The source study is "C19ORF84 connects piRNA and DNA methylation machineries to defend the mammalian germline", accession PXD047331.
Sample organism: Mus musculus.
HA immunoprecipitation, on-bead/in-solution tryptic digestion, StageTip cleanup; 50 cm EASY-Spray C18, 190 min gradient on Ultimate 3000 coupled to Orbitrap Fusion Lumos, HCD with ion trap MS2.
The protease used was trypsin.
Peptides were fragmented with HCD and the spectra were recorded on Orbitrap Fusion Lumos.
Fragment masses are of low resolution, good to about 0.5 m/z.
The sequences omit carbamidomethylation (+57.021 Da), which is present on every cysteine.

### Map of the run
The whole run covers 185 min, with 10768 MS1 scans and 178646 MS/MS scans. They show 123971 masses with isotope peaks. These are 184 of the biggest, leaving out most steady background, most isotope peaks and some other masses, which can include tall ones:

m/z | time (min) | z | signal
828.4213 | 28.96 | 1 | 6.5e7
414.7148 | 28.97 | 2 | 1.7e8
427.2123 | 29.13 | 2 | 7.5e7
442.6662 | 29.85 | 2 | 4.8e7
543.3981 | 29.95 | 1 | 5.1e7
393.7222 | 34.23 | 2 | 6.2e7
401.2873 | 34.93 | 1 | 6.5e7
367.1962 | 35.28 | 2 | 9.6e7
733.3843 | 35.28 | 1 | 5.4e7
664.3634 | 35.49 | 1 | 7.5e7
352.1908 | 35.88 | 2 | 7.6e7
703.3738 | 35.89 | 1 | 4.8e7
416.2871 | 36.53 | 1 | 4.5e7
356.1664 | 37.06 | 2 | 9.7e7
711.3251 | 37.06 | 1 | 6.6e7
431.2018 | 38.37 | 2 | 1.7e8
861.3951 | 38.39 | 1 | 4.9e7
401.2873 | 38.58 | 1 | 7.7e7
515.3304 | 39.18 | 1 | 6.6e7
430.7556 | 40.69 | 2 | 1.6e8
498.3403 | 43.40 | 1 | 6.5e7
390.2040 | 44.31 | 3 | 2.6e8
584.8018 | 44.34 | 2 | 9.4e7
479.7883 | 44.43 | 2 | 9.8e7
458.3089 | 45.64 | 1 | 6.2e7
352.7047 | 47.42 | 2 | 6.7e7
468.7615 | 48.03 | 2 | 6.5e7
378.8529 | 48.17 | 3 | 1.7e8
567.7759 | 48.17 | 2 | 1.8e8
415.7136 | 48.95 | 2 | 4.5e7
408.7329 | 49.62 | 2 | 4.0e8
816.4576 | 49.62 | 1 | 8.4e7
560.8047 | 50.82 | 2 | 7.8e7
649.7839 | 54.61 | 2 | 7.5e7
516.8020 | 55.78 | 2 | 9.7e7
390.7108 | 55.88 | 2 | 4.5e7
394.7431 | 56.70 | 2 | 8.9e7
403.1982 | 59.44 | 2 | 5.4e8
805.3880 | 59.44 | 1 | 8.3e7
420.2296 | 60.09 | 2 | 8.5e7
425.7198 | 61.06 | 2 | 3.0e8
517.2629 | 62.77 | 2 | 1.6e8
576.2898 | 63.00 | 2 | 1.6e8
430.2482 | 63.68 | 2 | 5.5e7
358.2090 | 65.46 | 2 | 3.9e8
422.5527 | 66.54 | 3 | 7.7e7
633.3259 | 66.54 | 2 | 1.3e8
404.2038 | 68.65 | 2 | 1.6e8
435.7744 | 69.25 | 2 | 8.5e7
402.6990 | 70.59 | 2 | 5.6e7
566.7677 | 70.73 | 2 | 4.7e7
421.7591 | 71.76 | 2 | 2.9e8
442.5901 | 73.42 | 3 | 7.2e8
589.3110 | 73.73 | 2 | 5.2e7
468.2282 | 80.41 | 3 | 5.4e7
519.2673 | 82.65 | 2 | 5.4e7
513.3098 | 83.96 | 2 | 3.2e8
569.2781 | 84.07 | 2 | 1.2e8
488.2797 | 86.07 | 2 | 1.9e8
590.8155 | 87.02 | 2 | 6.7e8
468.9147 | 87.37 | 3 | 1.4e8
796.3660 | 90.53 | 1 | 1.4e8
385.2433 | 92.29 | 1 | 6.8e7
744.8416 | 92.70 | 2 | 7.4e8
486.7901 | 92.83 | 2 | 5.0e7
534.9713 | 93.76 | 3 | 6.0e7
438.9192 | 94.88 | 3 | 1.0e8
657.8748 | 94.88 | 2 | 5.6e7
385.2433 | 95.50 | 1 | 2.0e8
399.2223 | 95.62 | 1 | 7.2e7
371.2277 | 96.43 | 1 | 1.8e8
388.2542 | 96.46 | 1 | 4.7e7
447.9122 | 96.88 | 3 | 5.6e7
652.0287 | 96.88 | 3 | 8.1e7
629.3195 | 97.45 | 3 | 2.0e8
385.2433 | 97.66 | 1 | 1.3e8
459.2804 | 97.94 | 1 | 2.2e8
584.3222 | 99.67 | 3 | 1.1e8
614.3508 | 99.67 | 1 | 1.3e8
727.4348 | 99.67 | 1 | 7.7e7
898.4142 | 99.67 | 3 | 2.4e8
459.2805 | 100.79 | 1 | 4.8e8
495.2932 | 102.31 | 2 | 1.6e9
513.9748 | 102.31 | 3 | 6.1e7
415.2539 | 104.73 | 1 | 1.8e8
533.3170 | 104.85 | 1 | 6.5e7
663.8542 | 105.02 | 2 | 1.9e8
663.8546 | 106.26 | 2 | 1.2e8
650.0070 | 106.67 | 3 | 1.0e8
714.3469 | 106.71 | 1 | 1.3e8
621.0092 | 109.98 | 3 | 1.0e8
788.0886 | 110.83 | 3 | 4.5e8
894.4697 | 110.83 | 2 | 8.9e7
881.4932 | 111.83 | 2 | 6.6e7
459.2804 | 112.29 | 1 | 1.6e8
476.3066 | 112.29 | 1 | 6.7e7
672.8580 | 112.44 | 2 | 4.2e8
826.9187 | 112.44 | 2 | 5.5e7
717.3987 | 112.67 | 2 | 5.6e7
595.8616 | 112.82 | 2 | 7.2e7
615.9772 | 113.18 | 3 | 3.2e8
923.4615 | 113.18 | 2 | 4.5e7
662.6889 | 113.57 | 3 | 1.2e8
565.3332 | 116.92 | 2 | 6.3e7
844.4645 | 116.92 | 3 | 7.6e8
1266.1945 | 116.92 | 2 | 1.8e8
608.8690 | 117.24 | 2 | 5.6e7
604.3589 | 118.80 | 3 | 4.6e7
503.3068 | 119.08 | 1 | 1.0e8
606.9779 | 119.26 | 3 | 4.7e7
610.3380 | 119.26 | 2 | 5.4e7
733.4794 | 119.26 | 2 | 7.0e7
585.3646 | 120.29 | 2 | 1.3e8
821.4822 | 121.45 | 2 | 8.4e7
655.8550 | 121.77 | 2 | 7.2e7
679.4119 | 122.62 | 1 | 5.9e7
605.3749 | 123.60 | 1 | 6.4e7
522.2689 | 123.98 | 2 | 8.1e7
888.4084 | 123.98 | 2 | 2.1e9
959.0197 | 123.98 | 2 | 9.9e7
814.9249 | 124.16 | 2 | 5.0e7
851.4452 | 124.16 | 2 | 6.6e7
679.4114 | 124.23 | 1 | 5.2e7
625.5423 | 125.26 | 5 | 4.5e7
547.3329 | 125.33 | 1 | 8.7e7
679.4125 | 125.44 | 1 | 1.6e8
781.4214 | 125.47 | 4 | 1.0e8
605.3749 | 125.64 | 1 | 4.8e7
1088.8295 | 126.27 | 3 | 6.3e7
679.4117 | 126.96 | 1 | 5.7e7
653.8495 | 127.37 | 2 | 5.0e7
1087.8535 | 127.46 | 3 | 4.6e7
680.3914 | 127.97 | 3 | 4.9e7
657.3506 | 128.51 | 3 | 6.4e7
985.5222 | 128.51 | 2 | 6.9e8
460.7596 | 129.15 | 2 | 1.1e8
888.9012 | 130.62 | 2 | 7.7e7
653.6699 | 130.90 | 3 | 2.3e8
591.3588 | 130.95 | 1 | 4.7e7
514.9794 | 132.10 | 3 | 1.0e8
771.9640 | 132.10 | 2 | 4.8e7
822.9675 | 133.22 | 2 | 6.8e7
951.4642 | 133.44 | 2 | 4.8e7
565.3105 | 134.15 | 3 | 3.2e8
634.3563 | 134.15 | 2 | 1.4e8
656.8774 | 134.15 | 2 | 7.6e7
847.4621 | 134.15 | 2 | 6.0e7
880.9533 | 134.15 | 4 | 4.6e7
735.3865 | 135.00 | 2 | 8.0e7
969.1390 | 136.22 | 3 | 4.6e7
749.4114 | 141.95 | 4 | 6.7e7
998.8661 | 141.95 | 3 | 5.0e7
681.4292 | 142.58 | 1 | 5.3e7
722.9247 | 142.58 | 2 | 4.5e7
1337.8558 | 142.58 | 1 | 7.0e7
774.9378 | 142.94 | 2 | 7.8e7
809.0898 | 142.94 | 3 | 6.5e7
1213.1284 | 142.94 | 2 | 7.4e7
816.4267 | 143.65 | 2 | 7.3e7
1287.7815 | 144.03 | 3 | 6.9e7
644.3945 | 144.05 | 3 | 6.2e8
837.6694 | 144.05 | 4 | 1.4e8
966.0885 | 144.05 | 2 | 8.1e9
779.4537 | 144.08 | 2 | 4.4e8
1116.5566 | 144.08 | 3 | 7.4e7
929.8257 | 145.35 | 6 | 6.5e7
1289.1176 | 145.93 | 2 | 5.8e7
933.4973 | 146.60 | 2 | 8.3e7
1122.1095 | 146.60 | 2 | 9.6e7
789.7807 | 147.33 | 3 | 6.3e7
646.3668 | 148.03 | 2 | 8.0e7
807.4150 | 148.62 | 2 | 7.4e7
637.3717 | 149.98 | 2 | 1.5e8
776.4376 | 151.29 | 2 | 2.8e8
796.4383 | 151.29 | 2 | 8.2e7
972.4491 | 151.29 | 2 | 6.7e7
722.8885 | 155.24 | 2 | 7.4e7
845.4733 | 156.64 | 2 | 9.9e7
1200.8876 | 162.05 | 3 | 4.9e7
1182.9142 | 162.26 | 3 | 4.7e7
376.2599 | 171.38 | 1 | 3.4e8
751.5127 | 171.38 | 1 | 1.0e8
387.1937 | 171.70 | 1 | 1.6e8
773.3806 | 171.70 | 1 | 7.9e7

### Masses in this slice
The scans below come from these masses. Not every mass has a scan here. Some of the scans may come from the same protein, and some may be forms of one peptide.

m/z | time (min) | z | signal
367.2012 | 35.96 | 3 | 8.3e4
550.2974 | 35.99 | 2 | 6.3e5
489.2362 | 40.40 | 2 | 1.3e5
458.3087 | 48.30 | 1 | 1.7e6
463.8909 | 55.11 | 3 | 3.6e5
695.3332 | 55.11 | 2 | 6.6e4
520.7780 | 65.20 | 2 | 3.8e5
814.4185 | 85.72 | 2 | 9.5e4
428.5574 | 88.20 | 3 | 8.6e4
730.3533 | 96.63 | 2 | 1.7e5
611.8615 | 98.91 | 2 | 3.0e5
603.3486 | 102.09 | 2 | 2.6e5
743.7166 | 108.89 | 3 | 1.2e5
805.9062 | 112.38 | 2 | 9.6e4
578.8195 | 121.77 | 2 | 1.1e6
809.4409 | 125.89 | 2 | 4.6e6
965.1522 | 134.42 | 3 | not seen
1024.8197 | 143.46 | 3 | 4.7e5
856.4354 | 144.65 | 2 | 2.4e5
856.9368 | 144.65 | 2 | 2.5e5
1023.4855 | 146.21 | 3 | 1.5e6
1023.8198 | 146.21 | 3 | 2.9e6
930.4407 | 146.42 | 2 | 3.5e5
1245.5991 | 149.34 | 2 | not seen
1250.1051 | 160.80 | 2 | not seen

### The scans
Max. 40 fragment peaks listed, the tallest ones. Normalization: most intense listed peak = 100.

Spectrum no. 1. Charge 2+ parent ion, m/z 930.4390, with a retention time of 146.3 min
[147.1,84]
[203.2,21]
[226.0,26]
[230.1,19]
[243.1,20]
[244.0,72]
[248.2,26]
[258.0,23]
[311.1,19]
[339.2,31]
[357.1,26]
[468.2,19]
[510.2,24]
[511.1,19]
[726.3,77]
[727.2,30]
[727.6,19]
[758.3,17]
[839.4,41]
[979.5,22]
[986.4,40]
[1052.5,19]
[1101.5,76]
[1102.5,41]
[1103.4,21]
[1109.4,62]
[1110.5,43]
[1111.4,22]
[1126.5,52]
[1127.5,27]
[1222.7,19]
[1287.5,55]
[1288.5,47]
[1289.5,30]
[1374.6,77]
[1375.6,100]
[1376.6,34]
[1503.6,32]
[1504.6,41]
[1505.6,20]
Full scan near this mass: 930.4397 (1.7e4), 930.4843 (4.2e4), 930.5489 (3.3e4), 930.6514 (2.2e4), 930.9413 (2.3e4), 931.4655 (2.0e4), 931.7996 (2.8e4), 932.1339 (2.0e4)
Rank 1: ENLESWDFISEYVTK
Match probability: 99%
Not ruled out: none
Protein: steroid 11beta-monooxygenase (Cyp11b1, Q3TG86)
Identified fragments: 147.1 -> y1, 248.2 -> y2, 510.2 -> y4, 726.3 -> y6, 839.4 -> y7, 986.4 -> y8, 1101.5 -> y9, 1287.5 -> y10, 1374.6 -> y11, 1503.6 -> y12, 244.0 -> b2, 357.1 -> b3, 230.1 -> y2-H2O, 226.0 -> b2-H2O, 339.2 -> b3-H2O, 468.2 -> b4-H2O, 727.2 -> y6 iso1, 1102.5 -> y9 iso1, 1288.5 -> y10 iso1

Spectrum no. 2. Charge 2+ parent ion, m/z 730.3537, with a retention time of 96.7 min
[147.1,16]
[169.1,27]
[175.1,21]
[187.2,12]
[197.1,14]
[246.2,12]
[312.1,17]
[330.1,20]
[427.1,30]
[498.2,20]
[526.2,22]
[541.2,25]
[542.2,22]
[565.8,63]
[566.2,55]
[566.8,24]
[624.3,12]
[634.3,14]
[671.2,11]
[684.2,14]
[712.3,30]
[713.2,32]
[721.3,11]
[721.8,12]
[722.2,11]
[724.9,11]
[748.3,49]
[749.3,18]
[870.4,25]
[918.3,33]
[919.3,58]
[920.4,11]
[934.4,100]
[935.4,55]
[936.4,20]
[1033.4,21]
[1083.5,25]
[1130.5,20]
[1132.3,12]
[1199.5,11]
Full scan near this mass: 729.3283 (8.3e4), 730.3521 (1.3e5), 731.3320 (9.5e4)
Rank 1: VDDPVWNM(ox)QIAR
Match probability: 99%
Not ruled out: none
Protein: CST complex subunit STN1 (Stn1, Q8K2X3)
Identified fragments: 175.1 -> y1, 246.2 -> y2, 634.3 -> y5, 748.3 -> y6, 934.4 -> y7, 1033.4 -> y8, 1130.5 -> y9, 565.8 -> y9++, 330.1 -> b3, 427.1 -> b4, 526.2 -> b5, 712.3 -> b6, 197.1 -> b2-H2O, 312.1 -> b3-H2O, 1083.5 -> b9-H2O, 187.2 -> a2, 498.2 -> a5, 721.3 -> prec-H2O++, 749.3 -> y6 iso1, 935.4 -> y7 iso1

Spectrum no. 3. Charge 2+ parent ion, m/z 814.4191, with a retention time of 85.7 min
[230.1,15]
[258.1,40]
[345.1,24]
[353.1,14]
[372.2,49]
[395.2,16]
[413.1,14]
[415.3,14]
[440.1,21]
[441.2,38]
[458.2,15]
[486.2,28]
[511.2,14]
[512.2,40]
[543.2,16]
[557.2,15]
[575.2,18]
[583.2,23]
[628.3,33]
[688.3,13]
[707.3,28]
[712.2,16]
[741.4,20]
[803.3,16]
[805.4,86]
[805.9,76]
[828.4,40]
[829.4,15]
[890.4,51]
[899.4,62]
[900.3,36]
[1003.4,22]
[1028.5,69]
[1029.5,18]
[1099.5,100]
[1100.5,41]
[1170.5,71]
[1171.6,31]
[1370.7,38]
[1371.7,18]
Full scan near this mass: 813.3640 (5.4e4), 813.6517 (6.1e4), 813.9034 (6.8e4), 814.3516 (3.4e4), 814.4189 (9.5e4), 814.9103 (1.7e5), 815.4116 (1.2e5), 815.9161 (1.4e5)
Rank 1: QESLAAEASIAANPQK
Match probability: 99%
Not ruled out: none
Protein: steroid 11beta-monooxygenase (Cyp11b1, Q3TG86)
Identified fragments: 372.2 -> y3, 486.2 -> y4, 557.2 -> y5, 628.3 -> y6, 741.4 -> y7, 828.4 -> y8, 899.4 -> y9, 1028.5 -> y10, 1099.5 -> y11, 1170.5 -> y12, 1370.7 -> y14, 258.1 -> b2, 345.1 -> b3, 458.2 -> b4, 440.1 -> b4-H2O, 441.2 -> b4-NH3, 511.2 -> b5-H2O, 512.2 -> b5-NH3, 583.2 -> b6-NH3, 712.2 -> b7-NH3, 230.1 -> a2, 805.4 -> prec-H2O++, 829.4 -> y8 iso1, 900.3 -> y9 iso1, 1029.5 -> y10 iso1, 1100.5 -> y11 iso1, 1171.6 -> y12 iso1, 1371.7 -> y14 iso1

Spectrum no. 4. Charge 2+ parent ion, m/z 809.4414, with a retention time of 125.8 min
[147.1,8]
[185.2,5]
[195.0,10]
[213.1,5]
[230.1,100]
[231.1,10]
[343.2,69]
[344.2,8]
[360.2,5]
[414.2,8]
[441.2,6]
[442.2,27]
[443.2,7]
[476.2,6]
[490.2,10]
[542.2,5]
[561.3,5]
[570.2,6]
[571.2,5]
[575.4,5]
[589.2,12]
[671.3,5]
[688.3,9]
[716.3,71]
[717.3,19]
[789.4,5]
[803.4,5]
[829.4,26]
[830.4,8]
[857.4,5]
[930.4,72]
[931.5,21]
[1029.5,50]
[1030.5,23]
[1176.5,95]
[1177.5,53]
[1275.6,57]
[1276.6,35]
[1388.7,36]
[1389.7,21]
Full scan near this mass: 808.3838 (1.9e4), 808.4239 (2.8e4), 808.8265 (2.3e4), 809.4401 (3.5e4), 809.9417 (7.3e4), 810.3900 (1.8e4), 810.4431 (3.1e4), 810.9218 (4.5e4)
Rank 1: TQIVFVTLPEDVEK
Match probability: 99%
Not ruled out: none
Protein: steroid 11beta-monooxygenase (Cyp11b1, Q3TG86)
Identified fragments: 147.1 -> y1, 490.2 -> y4, 716.3 -> y6, 829.4 -> y7, 930.4 -> y8, 1029.5 -> y9, 1176.5 -> y10, 1275.6 -> y11, 1388.7 -> y12, 230.1 -> b2, 343.2 -> b3, 442.2 -> b4, 589.2 -> b5, 688.3 -> b6, 789.4 -> b7, 213.1 -> b2-NH3, 671.3 -> b6-NH3, 414.2 -> a4, 561.3 -> a5, 443.2 -> b4 iso1, 717.3 -> y6 iso1, 830.4 -> y7 iso1, 931.5 -> y8 iso1, 1030.5 -> y9 iso1, 1177.5 -> y10 iso1, 1276.6 -> y11 iso1, 1389.7 -> y12 iso1

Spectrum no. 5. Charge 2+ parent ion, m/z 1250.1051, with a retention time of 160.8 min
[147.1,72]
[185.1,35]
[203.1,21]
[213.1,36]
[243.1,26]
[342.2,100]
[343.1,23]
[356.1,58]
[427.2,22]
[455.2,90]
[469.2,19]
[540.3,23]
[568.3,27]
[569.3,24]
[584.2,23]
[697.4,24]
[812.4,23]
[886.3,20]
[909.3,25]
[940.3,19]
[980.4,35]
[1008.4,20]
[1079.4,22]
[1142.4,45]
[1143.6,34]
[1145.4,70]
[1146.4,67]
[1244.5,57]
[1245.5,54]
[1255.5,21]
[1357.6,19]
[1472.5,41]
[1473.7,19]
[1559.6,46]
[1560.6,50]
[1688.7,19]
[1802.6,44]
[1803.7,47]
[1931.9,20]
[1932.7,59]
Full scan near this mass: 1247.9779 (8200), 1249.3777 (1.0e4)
Rank 1: VLELLEDQSDIVSTADHYYAAF
Match probability: 99%
Not ruled out: none
Protein: CST complex subunit STN1 (Stn1, Q8K2X3)
Identified fragments: 886.3 -> y7, 1145.4 -> y10, 1244.5 -> y11, 1357.6 -> y12, 1472.5 -> y13, 1559.6 -> y14, 1802.6 -> y16, 1931.9 -> y17, 1079.4 -> y19++, 213.1 -> b2, 342.2 -> b3, 455.2 -> b4, 568.3 -> b5, 697.4 -> b6, 812.4 -> b7, 940.3 -> b8, 1142.4 -> b10, 1255.5 -> b11, 185.1 -> a2, 427.2 -> a4, 540.3 -> a5, 1143.6 -> b10 iso1, 1245.5 -> y11 iso1, 1473.7 -> y13 iso1, 1560.6 -> y14 iso1, 1803.7 -> y16 iso1

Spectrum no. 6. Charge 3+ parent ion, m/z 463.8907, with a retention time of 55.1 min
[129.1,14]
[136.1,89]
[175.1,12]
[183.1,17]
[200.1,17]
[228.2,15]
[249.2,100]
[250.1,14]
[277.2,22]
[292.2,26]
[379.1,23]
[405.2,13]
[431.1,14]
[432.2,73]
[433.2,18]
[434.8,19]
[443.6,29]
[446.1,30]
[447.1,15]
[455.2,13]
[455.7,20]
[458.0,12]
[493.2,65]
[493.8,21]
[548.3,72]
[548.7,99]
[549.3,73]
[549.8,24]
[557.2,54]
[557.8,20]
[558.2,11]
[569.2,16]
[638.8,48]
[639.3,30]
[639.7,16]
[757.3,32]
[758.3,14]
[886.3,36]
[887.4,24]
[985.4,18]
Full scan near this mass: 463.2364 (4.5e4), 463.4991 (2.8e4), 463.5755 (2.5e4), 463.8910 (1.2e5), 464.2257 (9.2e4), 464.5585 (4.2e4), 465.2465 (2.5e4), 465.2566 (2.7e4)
Rank 1: LYQVESTHPCR
Match probability: 99%
Not ruled out: none
Protein: steroid 11beta-monooxygenase (Cyp11b1, Q3TG86)
Identified fragments: 175.1 -> y1, 432.2 -> y3, 569.2 -> y4, 757.3 -> y6, 379.1 -> y6++, 886.3 -> y7, 443.6 -> y7++, 985.4 -> y8, 493.2 -> y8++, 557.2 -> y9++, 638.8 -> y10++, 277.2 -> b2, 405.2 -> b3, 434.8 -> y7-H2O++, 548.3 -> y9-H2O++, 249.2 -> a2, 458.0 -> prec-H2O+++, 136.1 -> imm Y, 433.2 -> y3 iso1, 758.3 -> y6 iso1, 887.4 -> y7 iso1

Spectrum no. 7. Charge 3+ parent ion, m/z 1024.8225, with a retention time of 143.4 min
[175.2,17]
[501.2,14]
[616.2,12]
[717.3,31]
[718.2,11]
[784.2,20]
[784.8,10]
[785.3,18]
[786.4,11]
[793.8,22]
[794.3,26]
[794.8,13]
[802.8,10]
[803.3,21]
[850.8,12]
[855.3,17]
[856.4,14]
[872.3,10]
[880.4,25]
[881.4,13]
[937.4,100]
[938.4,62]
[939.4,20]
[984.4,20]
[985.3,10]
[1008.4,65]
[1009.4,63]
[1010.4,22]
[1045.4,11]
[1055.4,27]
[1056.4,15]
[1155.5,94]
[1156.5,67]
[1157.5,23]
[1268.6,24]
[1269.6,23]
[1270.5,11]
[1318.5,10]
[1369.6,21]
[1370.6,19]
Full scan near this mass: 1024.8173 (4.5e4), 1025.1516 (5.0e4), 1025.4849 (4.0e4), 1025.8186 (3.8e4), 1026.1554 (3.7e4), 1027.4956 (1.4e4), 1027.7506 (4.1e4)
Rank 1: AEPPQCTSLAW(kyn)SADGQTLFAGYTDNLVR
Match probability: 35%
Not ruled out: none
Protein: Small ribosomal subunit protein RACK1 (Rack1, P68040), if the peptide is right
Identified fragments: 175.2 -> y1, 501.2 -> y4, 616.2 -> y5, 717.3 -> y6, 880.4 -> y7, 937.4 -> y8, 1008.4 -> y9, 1155.5 -> y10, 1268.6 -> y11, 1369.6 -> y12, 1045.4 -> y19++, 784.2 -> b7, 984.4 -> b9, 1055.4 -> b10, 718.2 -> y6 iso1, 881.4 -> y7 iso1, 938.4 -> y8 iso1, 985.3 -> b9 iso1, 1056.4 -> b10 iso1, 1156.5 -> y10 iso1, 1269.6 -> y11 iso1, 1370.6 -> y12 iso1

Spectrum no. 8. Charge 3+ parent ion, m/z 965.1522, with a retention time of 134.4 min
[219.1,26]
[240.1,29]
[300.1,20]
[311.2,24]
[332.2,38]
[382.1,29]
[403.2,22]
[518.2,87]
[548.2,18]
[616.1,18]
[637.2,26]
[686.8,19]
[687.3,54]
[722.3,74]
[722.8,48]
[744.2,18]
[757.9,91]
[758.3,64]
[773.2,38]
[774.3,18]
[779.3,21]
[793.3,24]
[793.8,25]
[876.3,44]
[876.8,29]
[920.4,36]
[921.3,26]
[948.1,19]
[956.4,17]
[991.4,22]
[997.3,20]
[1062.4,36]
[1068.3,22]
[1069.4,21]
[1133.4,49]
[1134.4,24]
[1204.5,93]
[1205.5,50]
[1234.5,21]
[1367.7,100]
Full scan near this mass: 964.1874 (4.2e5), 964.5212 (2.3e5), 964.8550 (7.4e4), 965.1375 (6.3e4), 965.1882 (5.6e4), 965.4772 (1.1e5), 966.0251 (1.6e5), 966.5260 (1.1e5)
Rank 1: unidentified

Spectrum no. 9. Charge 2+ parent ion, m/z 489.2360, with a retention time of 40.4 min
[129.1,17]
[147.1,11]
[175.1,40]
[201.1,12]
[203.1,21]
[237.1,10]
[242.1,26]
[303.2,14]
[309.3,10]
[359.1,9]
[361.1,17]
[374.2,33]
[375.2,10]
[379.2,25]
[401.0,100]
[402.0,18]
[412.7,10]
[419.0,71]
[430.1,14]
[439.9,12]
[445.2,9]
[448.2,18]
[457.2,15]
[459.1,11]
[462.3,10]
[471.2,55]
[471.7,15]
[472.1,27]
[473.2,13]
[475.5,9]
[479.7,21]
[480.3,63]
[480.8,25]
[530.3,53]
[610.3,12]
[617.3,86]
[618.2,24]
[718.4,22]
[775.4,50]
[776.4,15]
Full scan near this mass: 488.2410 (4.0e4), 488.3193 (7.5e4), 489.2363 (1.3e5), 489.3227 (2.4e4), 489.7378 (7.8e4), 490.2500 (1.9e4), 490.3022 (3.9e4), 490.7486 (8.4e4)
Rank 1: DSGTSGVAQR
Match probability: 99%
Not ruled out: none
Protein: CST complex subunit STN1 (Stn1, Q8K2X3)
Identified fragments: 175.1 -> y1, 303.2 -> y2, 374.2 -> y3, 530.3 -> y5, 617.3 -> y6, 309.3 -> y6++, 718.4 -> y7, 775.4 -> y8, 203.1 -> b2, 361.1 -> b4, 448.2 -> b5, 242.1 -> b3-H2O, 430.1 -> b5-H2O, 480.3 -> prec-H2O++, 375.2 -> y3 iso1, 618.2 -> y6 iso1, 776.4 -> y8 iso1

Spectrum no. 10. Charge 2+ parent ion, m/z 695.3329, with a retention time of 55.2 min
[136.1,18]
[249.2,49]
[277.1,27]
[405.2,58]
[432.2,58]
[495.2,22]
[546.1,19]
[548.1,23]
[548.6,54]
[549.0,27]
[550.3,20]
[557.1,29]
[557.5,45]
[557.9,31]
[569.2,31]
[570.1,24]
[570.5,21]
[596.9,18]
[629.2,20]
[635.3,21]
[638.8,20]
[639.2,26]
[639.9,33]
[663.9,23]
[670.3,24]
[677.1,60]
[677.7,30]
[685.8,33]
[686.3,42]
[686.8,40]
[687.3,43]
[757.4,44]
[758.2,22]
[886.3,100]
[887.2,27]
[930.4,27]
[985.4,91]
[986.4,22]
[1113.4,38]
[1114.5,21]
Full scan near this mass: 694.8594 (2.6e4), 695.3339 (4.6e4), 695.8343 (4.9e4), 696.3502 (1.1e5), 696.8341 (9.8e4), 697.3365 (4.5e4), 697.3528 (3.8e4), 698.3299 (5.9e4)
The same neutral mass as scan 6, at another charge and at about the same time. Shared peaks include scan 6's b3, y3, y4, y6, y7, y8, y9++ and y10++.
Rank 1: LYQVESTHPCR
Match probability: 99%
Not ruled out: none
Protein: steroid 11beta-monooxygenase (Cyp11b1, Q3TG86)
Identified fragments: 432.2 -> y3, 569.2 -> y4, 670.3 -> y5, 757.4 -> y6, 886.3 -> y7, 985.4 -> y8, 1113.4 -> y9, 557.5 -> y9++, 639.2 -> y10++, 277.1 -> b2, 405.2 -> b3, 249.2 -> a2, 930.4 -> a8, 686.3 -> prec-H2O++, 136.1 -> imm Y, 758.2 -> y6 iso1, 887.2 -> y7 iso1, 986.4 -> y8 iso1, 1114.5 -> y9 iso1

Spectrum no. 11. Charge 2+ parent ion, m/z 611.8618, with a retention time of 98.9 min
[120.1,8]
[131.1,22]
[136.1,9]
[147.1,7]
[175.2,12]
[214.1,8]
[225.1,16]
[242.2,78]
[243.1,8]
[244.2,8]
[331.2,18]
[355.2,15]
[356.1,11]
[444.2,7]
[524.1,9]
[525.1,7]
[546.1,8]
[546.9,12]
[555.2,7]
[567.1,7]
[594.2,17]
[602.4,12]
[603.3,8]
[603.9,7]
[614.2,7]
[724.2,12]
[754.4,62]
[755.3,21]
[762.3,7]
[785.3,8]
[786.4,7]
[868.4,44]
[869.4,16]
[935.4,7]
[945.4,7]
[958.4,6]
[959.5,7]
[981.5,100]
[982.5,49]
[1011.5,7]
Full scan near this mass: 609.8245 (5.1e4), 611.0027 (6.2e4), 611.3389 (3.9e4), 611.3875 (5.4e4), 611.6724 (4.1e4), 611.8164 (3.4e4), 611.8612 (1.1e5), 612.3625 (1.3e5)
Rank 1: LQLNPNVLSPK
Match probability: 99%
Not ruled out: none
Protein: steroid 11beta-monooxygenase (Cyp11b1, Q3TG86)
Identified fragments: 147.1 -> y1, 244.2 -> y2, 331.2 -> y3, 444.2 -> y4, 754.4 -> y7, 868.4 -> y8, 981.5 -> y9, 555.2 -> y10++, 242.2 -> b2, 355.2 -> b3, 225.1 -> b2-NH3, 762.3 -> b7-NH3, 214.1 -> a2, 755.3 -> y7 iso1, 869.4 -> y8 iso1, 982.5 -> y9 iso1

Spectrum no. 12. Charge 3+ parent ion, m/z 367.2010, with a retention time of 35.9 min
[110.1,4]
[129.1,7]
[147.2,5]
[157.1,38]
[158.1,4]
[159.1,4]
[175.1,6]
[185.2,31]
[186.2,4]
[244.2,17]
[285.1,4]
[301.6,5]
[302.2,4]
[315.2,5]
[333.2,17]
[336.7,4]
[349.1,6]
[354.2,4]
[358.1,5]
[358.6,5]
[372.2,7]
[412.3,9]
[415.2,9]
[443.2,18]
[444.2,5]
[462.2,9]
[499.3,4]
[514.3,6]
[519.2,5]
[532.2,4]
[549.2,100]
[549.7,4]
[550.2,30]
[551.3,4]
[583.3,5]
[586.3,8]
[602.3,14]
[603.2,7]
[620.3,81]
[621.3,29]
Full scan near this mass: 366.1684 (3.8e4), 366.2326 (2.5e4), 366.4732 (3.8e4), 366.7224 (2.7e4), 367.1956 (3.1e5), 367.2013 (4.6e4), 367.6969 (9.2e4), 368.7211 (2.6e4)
Rank 1: RGASAASSPAPK
Match probability: 99%
Not ruled out: none
Protein: H1.10 linker histone (H1f10, A0A991ENW0)
Identified fragments: 147.2 -> y1, 244.2 -> y2, 315.2 -> y3, 412.3 -> y4, 499.3 -> y5, 586.3 -> y6, 372.2 -> b4, 443.2 -> b5, 514.3 -> b6, 354.2 -> b4-H2O, 415.2 -> a5, 444.2 -> b5 iso1

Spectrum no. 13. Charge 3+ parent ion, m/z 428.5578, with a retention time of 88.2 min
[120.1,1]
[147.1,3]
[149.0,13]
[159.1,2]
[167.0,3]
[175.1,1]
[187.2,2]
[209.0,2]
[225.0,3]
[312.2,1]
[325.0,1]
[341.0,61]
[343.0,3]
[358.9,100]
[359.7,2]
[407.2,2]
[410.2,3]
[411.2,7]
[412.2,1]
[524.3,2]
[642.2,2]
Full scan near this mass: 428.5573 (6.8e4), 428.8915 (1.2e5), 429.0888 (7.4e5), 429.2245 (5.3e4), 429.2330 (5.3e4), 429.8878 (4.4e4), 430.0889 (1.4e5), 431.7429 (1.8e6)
Rank 1: M(ox)PLESWIVHR
Match probability: 90%
Not ruled out: none
Protein: steroid 11beta-monooxygenase (Cyp11b1, Q3TG86)
Identified fragments: 411.2 -> y3, 412.2 -> y3 iso1

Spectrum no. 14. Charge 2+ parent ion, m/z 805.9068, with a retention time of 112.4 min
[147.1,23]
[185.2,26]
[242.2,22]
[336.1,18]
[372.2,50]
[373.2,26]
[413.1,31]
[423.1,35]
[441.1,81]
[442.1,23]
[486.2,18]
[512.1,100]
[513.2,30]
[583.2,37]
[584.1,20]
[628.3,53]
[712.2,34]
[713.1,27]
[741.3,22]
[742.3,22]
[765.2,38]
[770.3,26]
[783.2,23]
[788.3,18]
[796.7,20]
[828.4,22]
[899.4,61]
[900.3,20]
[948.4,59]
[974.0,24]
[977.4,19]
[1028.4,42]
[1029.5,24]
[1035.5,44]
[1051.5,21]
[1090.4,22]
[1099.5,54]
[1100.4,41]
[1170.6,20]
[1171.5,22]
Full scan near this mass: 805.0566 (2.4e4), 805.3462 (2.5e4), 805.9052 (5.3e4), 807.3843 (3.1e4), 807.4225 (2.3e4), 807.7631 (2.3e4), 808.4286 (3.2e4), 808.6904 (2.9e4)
Compared with scan 3, the neutral mass is about 17.02 Da lighter. The peaks in common include that scan's y4, y6, y7, y8, y9, y10, y11 and y12. Moved by the same mass: scan 3's b4 to 441.1.
Rank 1: (pyro)-QESLAAEASIAANPQK
Match probability: 99%
Not ruled out: none
Protein: steroid 11beta-monooxygenase (Cyp11b1, Q3TG86)
Identified fragments: 147.1 -> y1, 372.2 -> y3, 486.2 -> y4, 628.3 -> y6, 741.3 -> y7, 828.4 -> y8, 899.4 -> y9, 1028.4 -> y10, 1099.5 -> y11, 1170.6 -> y12, 441.1 -> b4, 512.1 -> b5, 583.2 -> b6, 712.2 -> b7, 783.2 -> b8, 423.1 -> b4-H2O, 765.2 -> b8-H2O, 413.1 -> a4, 796.7 -> prec-H2O++, 442.1 -> b4 iso1, 513.2 -> b5 iso1, 900.3 -> y9 iso1, 1029.5 -> y10 iso1, 1100.4 -> y11 iso1

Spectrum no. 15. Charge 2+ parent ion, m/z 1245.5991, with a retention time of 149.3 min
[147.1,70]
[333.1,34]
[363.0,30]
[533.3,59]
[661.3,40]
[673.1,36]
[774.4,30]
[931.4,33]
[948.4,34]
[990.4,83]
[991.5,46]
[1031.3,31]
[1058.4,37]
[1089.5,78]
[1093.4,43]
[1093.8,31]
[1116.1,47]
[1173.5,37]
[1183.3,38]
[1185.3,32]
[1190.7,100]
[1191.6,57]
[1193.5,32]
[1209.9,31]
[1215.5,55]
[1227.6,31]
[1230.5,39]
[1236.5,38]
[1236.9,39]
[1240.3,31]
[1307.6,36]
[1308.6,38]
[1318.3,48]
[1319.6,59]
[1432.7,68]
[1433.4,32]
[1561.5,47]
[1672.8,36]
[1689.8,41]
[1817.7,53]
Rank 1: M(ox)QSFYQQELETVESLQSLASR
Match probability: 99%
Not ruled out: none
Protein: CST complex subunit STN1 (Stn1, Q8K2X3)
Identified fragments: 333.1 -> y3, 533.3 -> y5, 661.3 -> y6, 774.4 -> y7, 990.4 -> y9, 1089.5 -> y10, 1190.7 -> y11, 1319.6 -> y12, 1432.7 -> y13, 1689.8 -> y15, 1817.7 -> y16, 363.0 -> b3, 673.1 -> b5, 1058.4 -> b8, 1236.5 -> prec-H2O++, 991.5 -> y9 iso1, 1191.6 -> y11 iso1

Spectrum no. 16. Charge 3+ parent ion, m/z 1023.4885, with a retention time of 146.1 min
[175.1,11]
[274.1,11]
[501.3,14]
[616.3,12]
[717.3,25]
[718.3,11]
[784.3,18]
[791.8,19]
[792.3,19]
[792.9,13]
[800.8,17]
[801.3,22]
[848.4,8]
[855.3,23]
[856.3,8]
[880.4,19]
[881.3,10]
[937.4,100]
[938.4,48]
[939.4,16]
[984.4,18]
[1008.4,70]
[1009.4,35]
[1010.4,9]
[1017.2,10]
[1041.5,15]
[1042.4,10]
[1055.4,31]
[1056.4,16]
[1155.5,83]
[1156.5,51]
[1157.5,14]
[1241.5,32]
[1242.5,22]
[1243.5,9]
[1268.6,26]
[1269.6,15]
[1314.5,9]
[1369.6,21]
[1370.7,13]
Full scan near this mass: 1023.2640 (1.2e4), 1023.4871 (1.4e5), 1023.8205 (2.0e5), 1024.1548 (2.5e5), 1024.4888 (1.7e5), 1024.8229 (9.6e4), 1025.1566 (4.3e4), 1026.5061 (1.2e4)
Rank 1: AEPPQCTSLAWSADGQTLFAGYTDNLVR
Match probability: 99%
Not ruled out: none
Protein: Small ribosomal subunit protein RACK1 (Rack1, P68040)
Identified fragments: 175.1 -> y1, 274.1 -> y2, 501.3 -> y4, 616.3 -> y5, 717.3 -> y6, 880.4 -> y7, 937.4 -> y8, 1008.4 -> y9, 1155.5 -> y10, 1268.6 -> y11, 1369.6 -> y12, 784.3 -> b7, 984.4 -> b9, 1055.4 -> b10, 1241.5 -> b11, 718.3 -> y6 iso1, 881.3 -> y7 iso1, 938.4 -> y8 iso1, 1009.4 -> y9 iso1, 1056.4 -> b10 iso1, 1156.5 -> y10 iso1, 1242.5 -> b11 iso1, 1269.6 -> y11 iso1, 1370.7 -> y12 iso1

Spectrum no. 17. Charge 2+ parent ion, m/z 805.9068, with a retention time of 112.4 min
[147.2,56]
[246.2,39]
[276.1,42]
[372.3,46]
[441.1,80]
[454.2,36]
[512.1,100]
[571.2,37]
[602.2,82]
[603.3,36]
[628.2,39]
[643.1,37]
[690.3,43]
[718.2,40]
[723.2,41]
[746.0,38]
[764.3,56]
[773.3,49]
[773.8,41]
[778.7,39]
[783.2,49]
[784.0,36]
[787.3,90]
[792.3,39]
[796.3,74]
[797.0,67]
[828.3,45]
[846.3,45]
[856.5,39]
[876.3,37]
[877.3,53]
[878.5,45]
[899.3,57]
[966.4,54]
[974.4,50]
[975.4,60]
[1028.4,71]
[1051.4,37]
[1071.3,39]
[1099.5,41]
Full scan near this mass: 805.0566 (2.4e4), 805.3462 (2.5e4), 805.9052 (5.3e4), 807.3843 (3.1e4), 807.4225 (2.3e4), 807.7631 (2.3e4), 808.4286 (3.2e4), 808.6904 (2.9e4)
The same precursor as scan 14 and at about the same time. Shared peaks include scan 14's b8, y1, y3, y6, y8, y9, y10 and y11.
Rank 1: (pyro)-QESLAAEASIAANPQK
Match probability: 95%
Not ruled out: none
Protein: steroid 11beta-monooxygenase (Cyp11b1, Q3TG86)
Identified fragments: 147.2 -> y1, 372.3 -> y3, 628.2 -> y6, 828.3 -> y8, 899.3 -> y9, 1028.4 -> y10, 1099.5 -> y11, 441.1 -> b4, 512.1 -> b5, 783.2 -> b8, 797.0 -> prec-H2O++

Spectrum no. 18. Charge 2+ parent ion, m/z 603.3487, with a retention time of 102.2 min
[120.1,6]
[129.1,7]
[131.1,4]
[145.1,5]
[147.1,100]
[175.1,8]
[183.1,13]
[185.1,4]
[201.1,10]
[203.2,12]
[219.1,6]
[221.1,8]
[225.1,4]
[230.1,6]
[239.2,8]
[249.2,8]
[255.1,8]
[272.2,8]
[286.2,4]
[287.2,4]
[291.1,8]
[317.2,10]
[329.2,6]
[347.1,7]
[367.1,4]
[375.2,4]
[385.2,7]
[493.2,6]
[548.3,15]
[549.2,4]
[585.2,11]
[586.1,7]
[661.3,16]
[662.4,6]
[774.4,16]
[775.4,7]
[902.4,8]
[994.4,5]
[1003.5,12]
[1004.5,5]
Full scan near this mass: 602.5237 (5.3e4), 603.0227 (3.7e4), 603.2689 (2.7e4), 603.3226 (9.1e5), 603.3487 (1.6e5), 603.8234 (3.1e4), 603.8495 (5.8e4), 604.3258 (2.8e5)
Rank 1: TTTQLLYLPR
Match probability: 99%
Not ruled out: none
Protein: steroid 11beta-monooxygenase (Cyp11b1, Q3TG86)
Identified fragments: 272.2 -> y2, 385.2 -> y3, 548.3 -> y4, 661.3 -> y5, 774.4 -> y6, 902.4 -> y7, 1003.5 -> y8, 203.2 -> b2, 255.1 -> y2-NH3, 367.1 -> y3-H2O, 185.1 -> b2-H2O, 286.2 -> b3-H2O, 175.1 -> y1 or a2, 549.2 -> y4 iso1, 662.4 -> y5 iso1, 775.4 -> y6 iso1, 1004.5 -> y8 iso1

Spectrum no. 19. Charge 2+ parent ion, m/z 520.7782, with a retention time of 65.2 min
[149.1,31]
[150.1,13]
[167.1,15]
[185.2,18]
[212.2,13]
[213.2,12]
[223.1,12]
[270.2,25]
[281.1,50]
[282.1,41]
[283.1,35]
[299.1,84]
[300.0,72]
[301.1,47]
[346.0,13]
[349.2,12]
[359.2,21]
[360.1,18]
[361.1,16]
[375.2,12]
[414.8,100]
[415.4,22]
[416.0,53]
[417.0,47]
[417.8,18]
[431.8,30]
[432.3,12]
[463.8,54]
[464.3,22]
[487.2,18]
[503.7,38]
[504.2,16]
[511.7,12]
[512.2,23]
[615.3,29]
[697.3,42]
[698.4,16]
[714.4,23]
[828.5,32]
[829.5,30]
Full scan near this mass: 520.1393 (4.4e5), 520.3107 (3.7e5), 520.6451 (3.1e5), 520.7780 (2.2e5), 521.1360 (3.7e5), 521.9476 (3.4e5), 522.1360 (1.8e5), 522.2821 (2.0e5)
Rank 1: NPDVQQALR
Match probability: 99%
Not ruled out: none
Protein: steroid 11beta-monooxygenase (Cyp11b1, Q3TG86)
Identified fragments: 359.2 -> y3, 487.2 -> y4, 615.3 -> y5, 714.4 -> y6, 829.5 -> y7, 415.4 -> y7++, 463.8 -> y8++, 212.2 -> b2, 270.2 -> y2-H2O, 299.1 -> a3, 511.7 -> prec-H2O++

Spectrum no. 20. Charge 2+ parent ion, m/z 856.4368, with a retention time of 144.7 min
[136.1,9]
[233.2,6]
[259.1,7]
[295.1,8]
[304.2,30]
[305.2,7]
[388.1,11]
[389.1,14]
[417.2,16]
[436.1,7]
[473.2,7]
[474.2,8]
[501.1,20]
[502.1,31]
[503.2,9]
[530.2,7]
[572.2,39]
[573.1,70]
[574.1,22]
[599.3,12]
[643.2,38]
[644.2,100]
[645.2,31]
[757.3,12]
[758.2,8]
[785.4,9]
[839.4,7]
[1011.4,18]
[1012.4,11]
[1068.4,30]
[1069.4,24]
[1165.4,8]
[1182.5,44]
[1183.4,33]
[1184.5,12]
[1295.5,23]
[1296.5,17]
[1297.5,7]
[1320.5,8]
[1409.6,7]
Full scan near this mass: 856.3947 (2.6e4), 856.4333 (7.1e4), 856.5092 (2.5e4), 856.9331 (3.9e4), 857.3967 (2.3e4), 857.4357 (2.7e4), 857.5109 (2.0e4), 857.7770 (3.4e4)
Rank 1: GVFLLNGPEWYFNR
Match probability: 99%
Not ruled out: none
Protein: steroid 11beta-monooxygenase (Cyp11b1, Q3TG86)
Identified fragments: 436.1 -> y3, 599.3 -> y4, 785.4 -> y5, 1011.4 -> y7, 1068.4 -> y8, 1182.5 -> y9, 1295.5 -> y10, 304.2 -> b3, 417.2 -> b4, 530.2 -> b5, 644.2 -> b6, 1165.4 -> y9-NH3, 389.1 -> a4, 136.1 -> imm Y, 645.2 -> b6 iso1, 1012.4 -> y7 iso1, 1069.4 -> y8 iso1, 1183.4 -> y9 iso1, 1296.5 -> y10 iso1

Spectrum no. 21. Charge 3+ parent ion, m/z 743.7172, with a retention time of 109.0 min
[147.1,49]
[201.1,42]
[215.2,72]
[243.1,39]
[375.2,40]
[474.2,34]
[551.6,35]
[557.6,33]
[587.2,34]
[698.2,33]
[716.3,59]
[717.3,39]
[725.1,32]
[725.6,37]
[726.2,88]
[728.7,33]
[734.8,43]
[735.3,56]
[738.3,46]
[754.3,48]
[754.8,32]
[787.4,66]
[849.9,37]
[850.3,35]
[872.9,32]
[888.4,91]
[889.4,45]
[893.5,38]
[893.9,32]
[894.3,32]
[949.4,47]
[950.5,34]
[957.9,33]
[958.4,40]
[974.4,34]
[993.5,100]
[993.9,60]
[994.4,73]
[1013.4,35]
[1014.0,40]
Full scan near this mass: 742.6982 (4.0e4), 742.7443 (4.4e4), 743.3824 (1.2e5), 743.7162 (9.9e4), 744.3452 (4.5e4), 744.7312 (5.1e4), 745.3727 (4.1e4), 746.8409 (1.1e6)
Rank 1: ELAEGRPQSWSVTAELVAER picked at isotope +1
Match probability: 99%
Not ruled out: none
Protein: steroid 11beta-monooxygenase (Cyp11b1, Q3TG86)
Identified fragments: 375.2 -> y3, 474.2 -> y4, 587.2 -> y5, 716.3 -> y6, 787.4 -> y7, 888.4 -> y8, 738.3 -> y13++, 893.5 -> y16++, 958.4 -> y17++, 993.5 -> y18++, 243.1 -> b2, 735.3 -> b7-H2O, 215.2 -> a2, 889.4 -> y8 iso1

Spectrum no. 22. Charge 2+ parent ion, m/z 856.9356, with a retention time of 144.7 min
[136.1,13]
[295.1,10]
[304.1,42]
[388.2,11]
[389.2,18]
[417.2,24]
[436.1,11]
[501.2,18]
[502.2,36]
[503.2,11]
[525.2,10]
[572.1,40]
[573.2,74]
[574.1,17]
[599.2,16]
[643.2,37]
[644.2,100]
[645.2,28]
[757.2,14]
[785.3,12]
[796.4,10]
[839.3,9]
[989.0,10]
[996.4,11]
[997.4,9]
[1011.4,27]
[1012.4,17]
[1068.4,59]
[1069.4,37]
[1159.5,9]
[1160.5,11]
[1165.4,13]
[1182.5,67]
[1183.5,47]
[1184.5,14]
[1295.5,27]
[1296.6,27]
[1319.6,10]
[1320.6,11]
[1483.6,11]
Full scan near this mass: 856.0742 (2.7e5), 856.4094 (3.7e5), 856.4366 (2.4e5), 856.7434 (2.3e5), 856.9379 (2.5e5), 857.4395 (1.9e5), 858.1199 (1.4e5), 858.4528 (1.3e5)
Rank 1: GVFLLNGPEWYFNR picked at isotope +1
Match probability: 98%
Not ruled out: none
Protein: steroid 11beta-monooxygenase (Cyp11b1, Q3TG86)
Identified fragments: 436.1 -> y3, 599.2 -> y4, 785.3 -> y5, 1011.4 -> y7, 1068.4 -> y8, 1182.5 -> y9, 1295.5 -> y10, 304.1 -> b3, 417.2 -> b4, 644.2 -> b6, 1165.4 -> y9-NH3, 389.2 -> a4, 502.2 -> a5, 136.1 -> imm Y, 645.2 -> b6 iso1, 1012.4 -> y7 iso1, 1069.4 -> y8 iso1, 1183.5 -> y9 iso1, 1296.6 -> y10 iso1

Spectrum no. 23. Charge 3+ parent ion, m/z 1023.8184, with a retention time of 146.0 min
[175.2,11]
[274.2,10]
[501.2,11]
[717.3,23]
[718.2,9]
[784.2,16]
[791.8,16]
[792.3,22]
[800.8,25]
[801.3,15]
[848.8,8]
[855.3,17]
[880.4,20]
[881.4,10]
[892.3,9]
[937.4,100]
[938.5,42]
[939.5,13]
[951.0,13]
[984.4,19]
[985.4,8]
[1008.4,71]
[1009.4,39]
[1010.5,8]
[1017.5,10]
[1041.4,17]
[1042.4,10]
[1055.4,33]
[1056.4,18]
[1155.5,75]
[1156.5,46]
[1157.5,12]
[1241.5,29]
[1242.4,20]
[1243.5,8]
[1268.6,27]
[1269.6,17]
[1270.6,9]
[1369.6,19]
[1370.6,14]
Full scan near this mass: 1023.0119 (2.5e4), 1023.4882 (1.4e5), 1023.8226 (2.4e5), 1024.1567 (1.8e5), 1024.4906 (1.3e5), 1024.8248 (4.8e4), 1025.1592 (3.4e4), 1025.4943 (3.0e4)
Rank 1: AEPPQCTSLAWSADGQTLFAGYTDNLVR picked at isotope +1
Match probability: 85%
Not ruled out: none
Protein: Small ribosomal subunit protein RACK1 (Rack1, P68040)
Identified fragments: 175.2 -> y1, 274.2 -> y2, 501.2 -> y4, 717.3 -> y6, 880.4 -> y7, 937.4 -> y8, 1008.4 -> y9, 1155.5 -> y10, 1268.6 -> y11, 1369.6 -> y12, 784.2 -> b7, 984.4 -> b9, 1055.4 -> b10, 1241.5 -> b11, 1017.5 -> prec-H2O+++, 718.2 -> y6 iso1, 881.4 -> y7 iso1, 938.5 -> y8 iso1, 985.4 -> b9 iso1, 1009.4 -> y9 iso1, 1056.4 -> b10 iso1, 1156.5 -> y10 iso1, 1242.4 -> b11 iso1, 1269.6 -> y11 iso1, 1370.6 -> y12 iso1

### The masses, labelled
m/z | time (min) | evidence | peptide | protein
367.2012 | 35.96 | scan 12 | RGASAASSPAPK | H1f10
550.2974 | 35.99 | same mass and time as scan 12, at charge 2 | RGASAASSPAPK | H1f10
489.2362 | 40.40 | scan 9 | DSGTSGVAQR | Stn1
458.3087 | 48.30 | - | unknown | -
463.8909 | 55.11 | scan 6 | LYQVESTHPCR | Cyp11b1
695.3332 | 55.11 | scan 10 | LYQVESTHPCR | Cyp11b1
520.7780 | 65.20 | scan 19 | NPDVQQALR | Cyp11b1
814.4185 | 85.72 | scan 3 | QESLAAEASIAANPQK | Cyp11b1
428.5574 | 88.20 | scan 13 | M(ox)PLESWIVHR | Cyp11b1
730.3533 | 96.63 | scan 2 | VDDPVWNM(ox)QIAR | Stn1
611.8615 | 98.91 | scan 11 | LQLNPNVLSPK | Cyp11b1
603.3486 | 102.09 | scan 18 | TTTQLLYLPR | Cyp11b1
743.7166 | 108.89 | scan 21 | ELAEGRPQSWSVTAELVAER picked at isotope +1 | Cyp11b1
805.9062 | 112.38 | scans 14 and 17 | (pyro)-QESLAAEASIAANPQK | Cyp11b1
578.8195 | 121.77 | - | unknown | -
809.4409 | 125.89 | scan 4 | TQIVFVTLPEDVEK | Cyp11b1
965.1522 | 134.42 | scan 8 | unknown | -
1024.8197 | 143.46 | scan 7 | AEPPQCTSLAW(kyn)SADGQTLFAGYTDNLVR (only a guess) | Rack1, if the peptide is right
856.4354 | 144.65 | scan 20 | GVFLLNGPEWYFNR | Cyp11b1
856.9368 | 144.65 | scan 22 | GVFLLNGPEWYFNR picked at isotope +1 | Cyp11b1
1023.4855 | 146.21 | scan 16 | AEPPQCTSLAWSADGQTLFAGYTDNLVR | Rack1
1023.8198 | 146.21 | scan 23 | AEPPQCTSLAWSADGQTLFAGYTDNLVR picked at isotope +1 | Rack1
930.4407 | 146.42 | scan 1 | ENLESWDFISEYVTK | Cyp11b1
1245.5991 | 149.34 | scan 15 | M(ox)QSFYQQELETVESLQSLASR | Stn1
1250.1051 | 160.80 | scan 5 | VLELLEDQSDIVSTADHYYAAF | Stn1

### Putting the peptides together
- Scans 1, 3, 4, 6, 10, 11, 13, 14, 17, 18, 19, 20, 21 and 22: 10 peptides of steroid 11beta-monooxygenase (Cyp11b1, Q3TG86). These scans cover residues 88-122, 130-154, 235-244, 257-271, 279-298 and 334-358 of its 501 residues.
- Scans 2, 5, 9 and 15: 4 peptides of CST complex subunit STN1 (Stn1, Q8K2X3). These scans cover residues 165-176, 231-251, 266-275 and 357-378 of its 378 residues.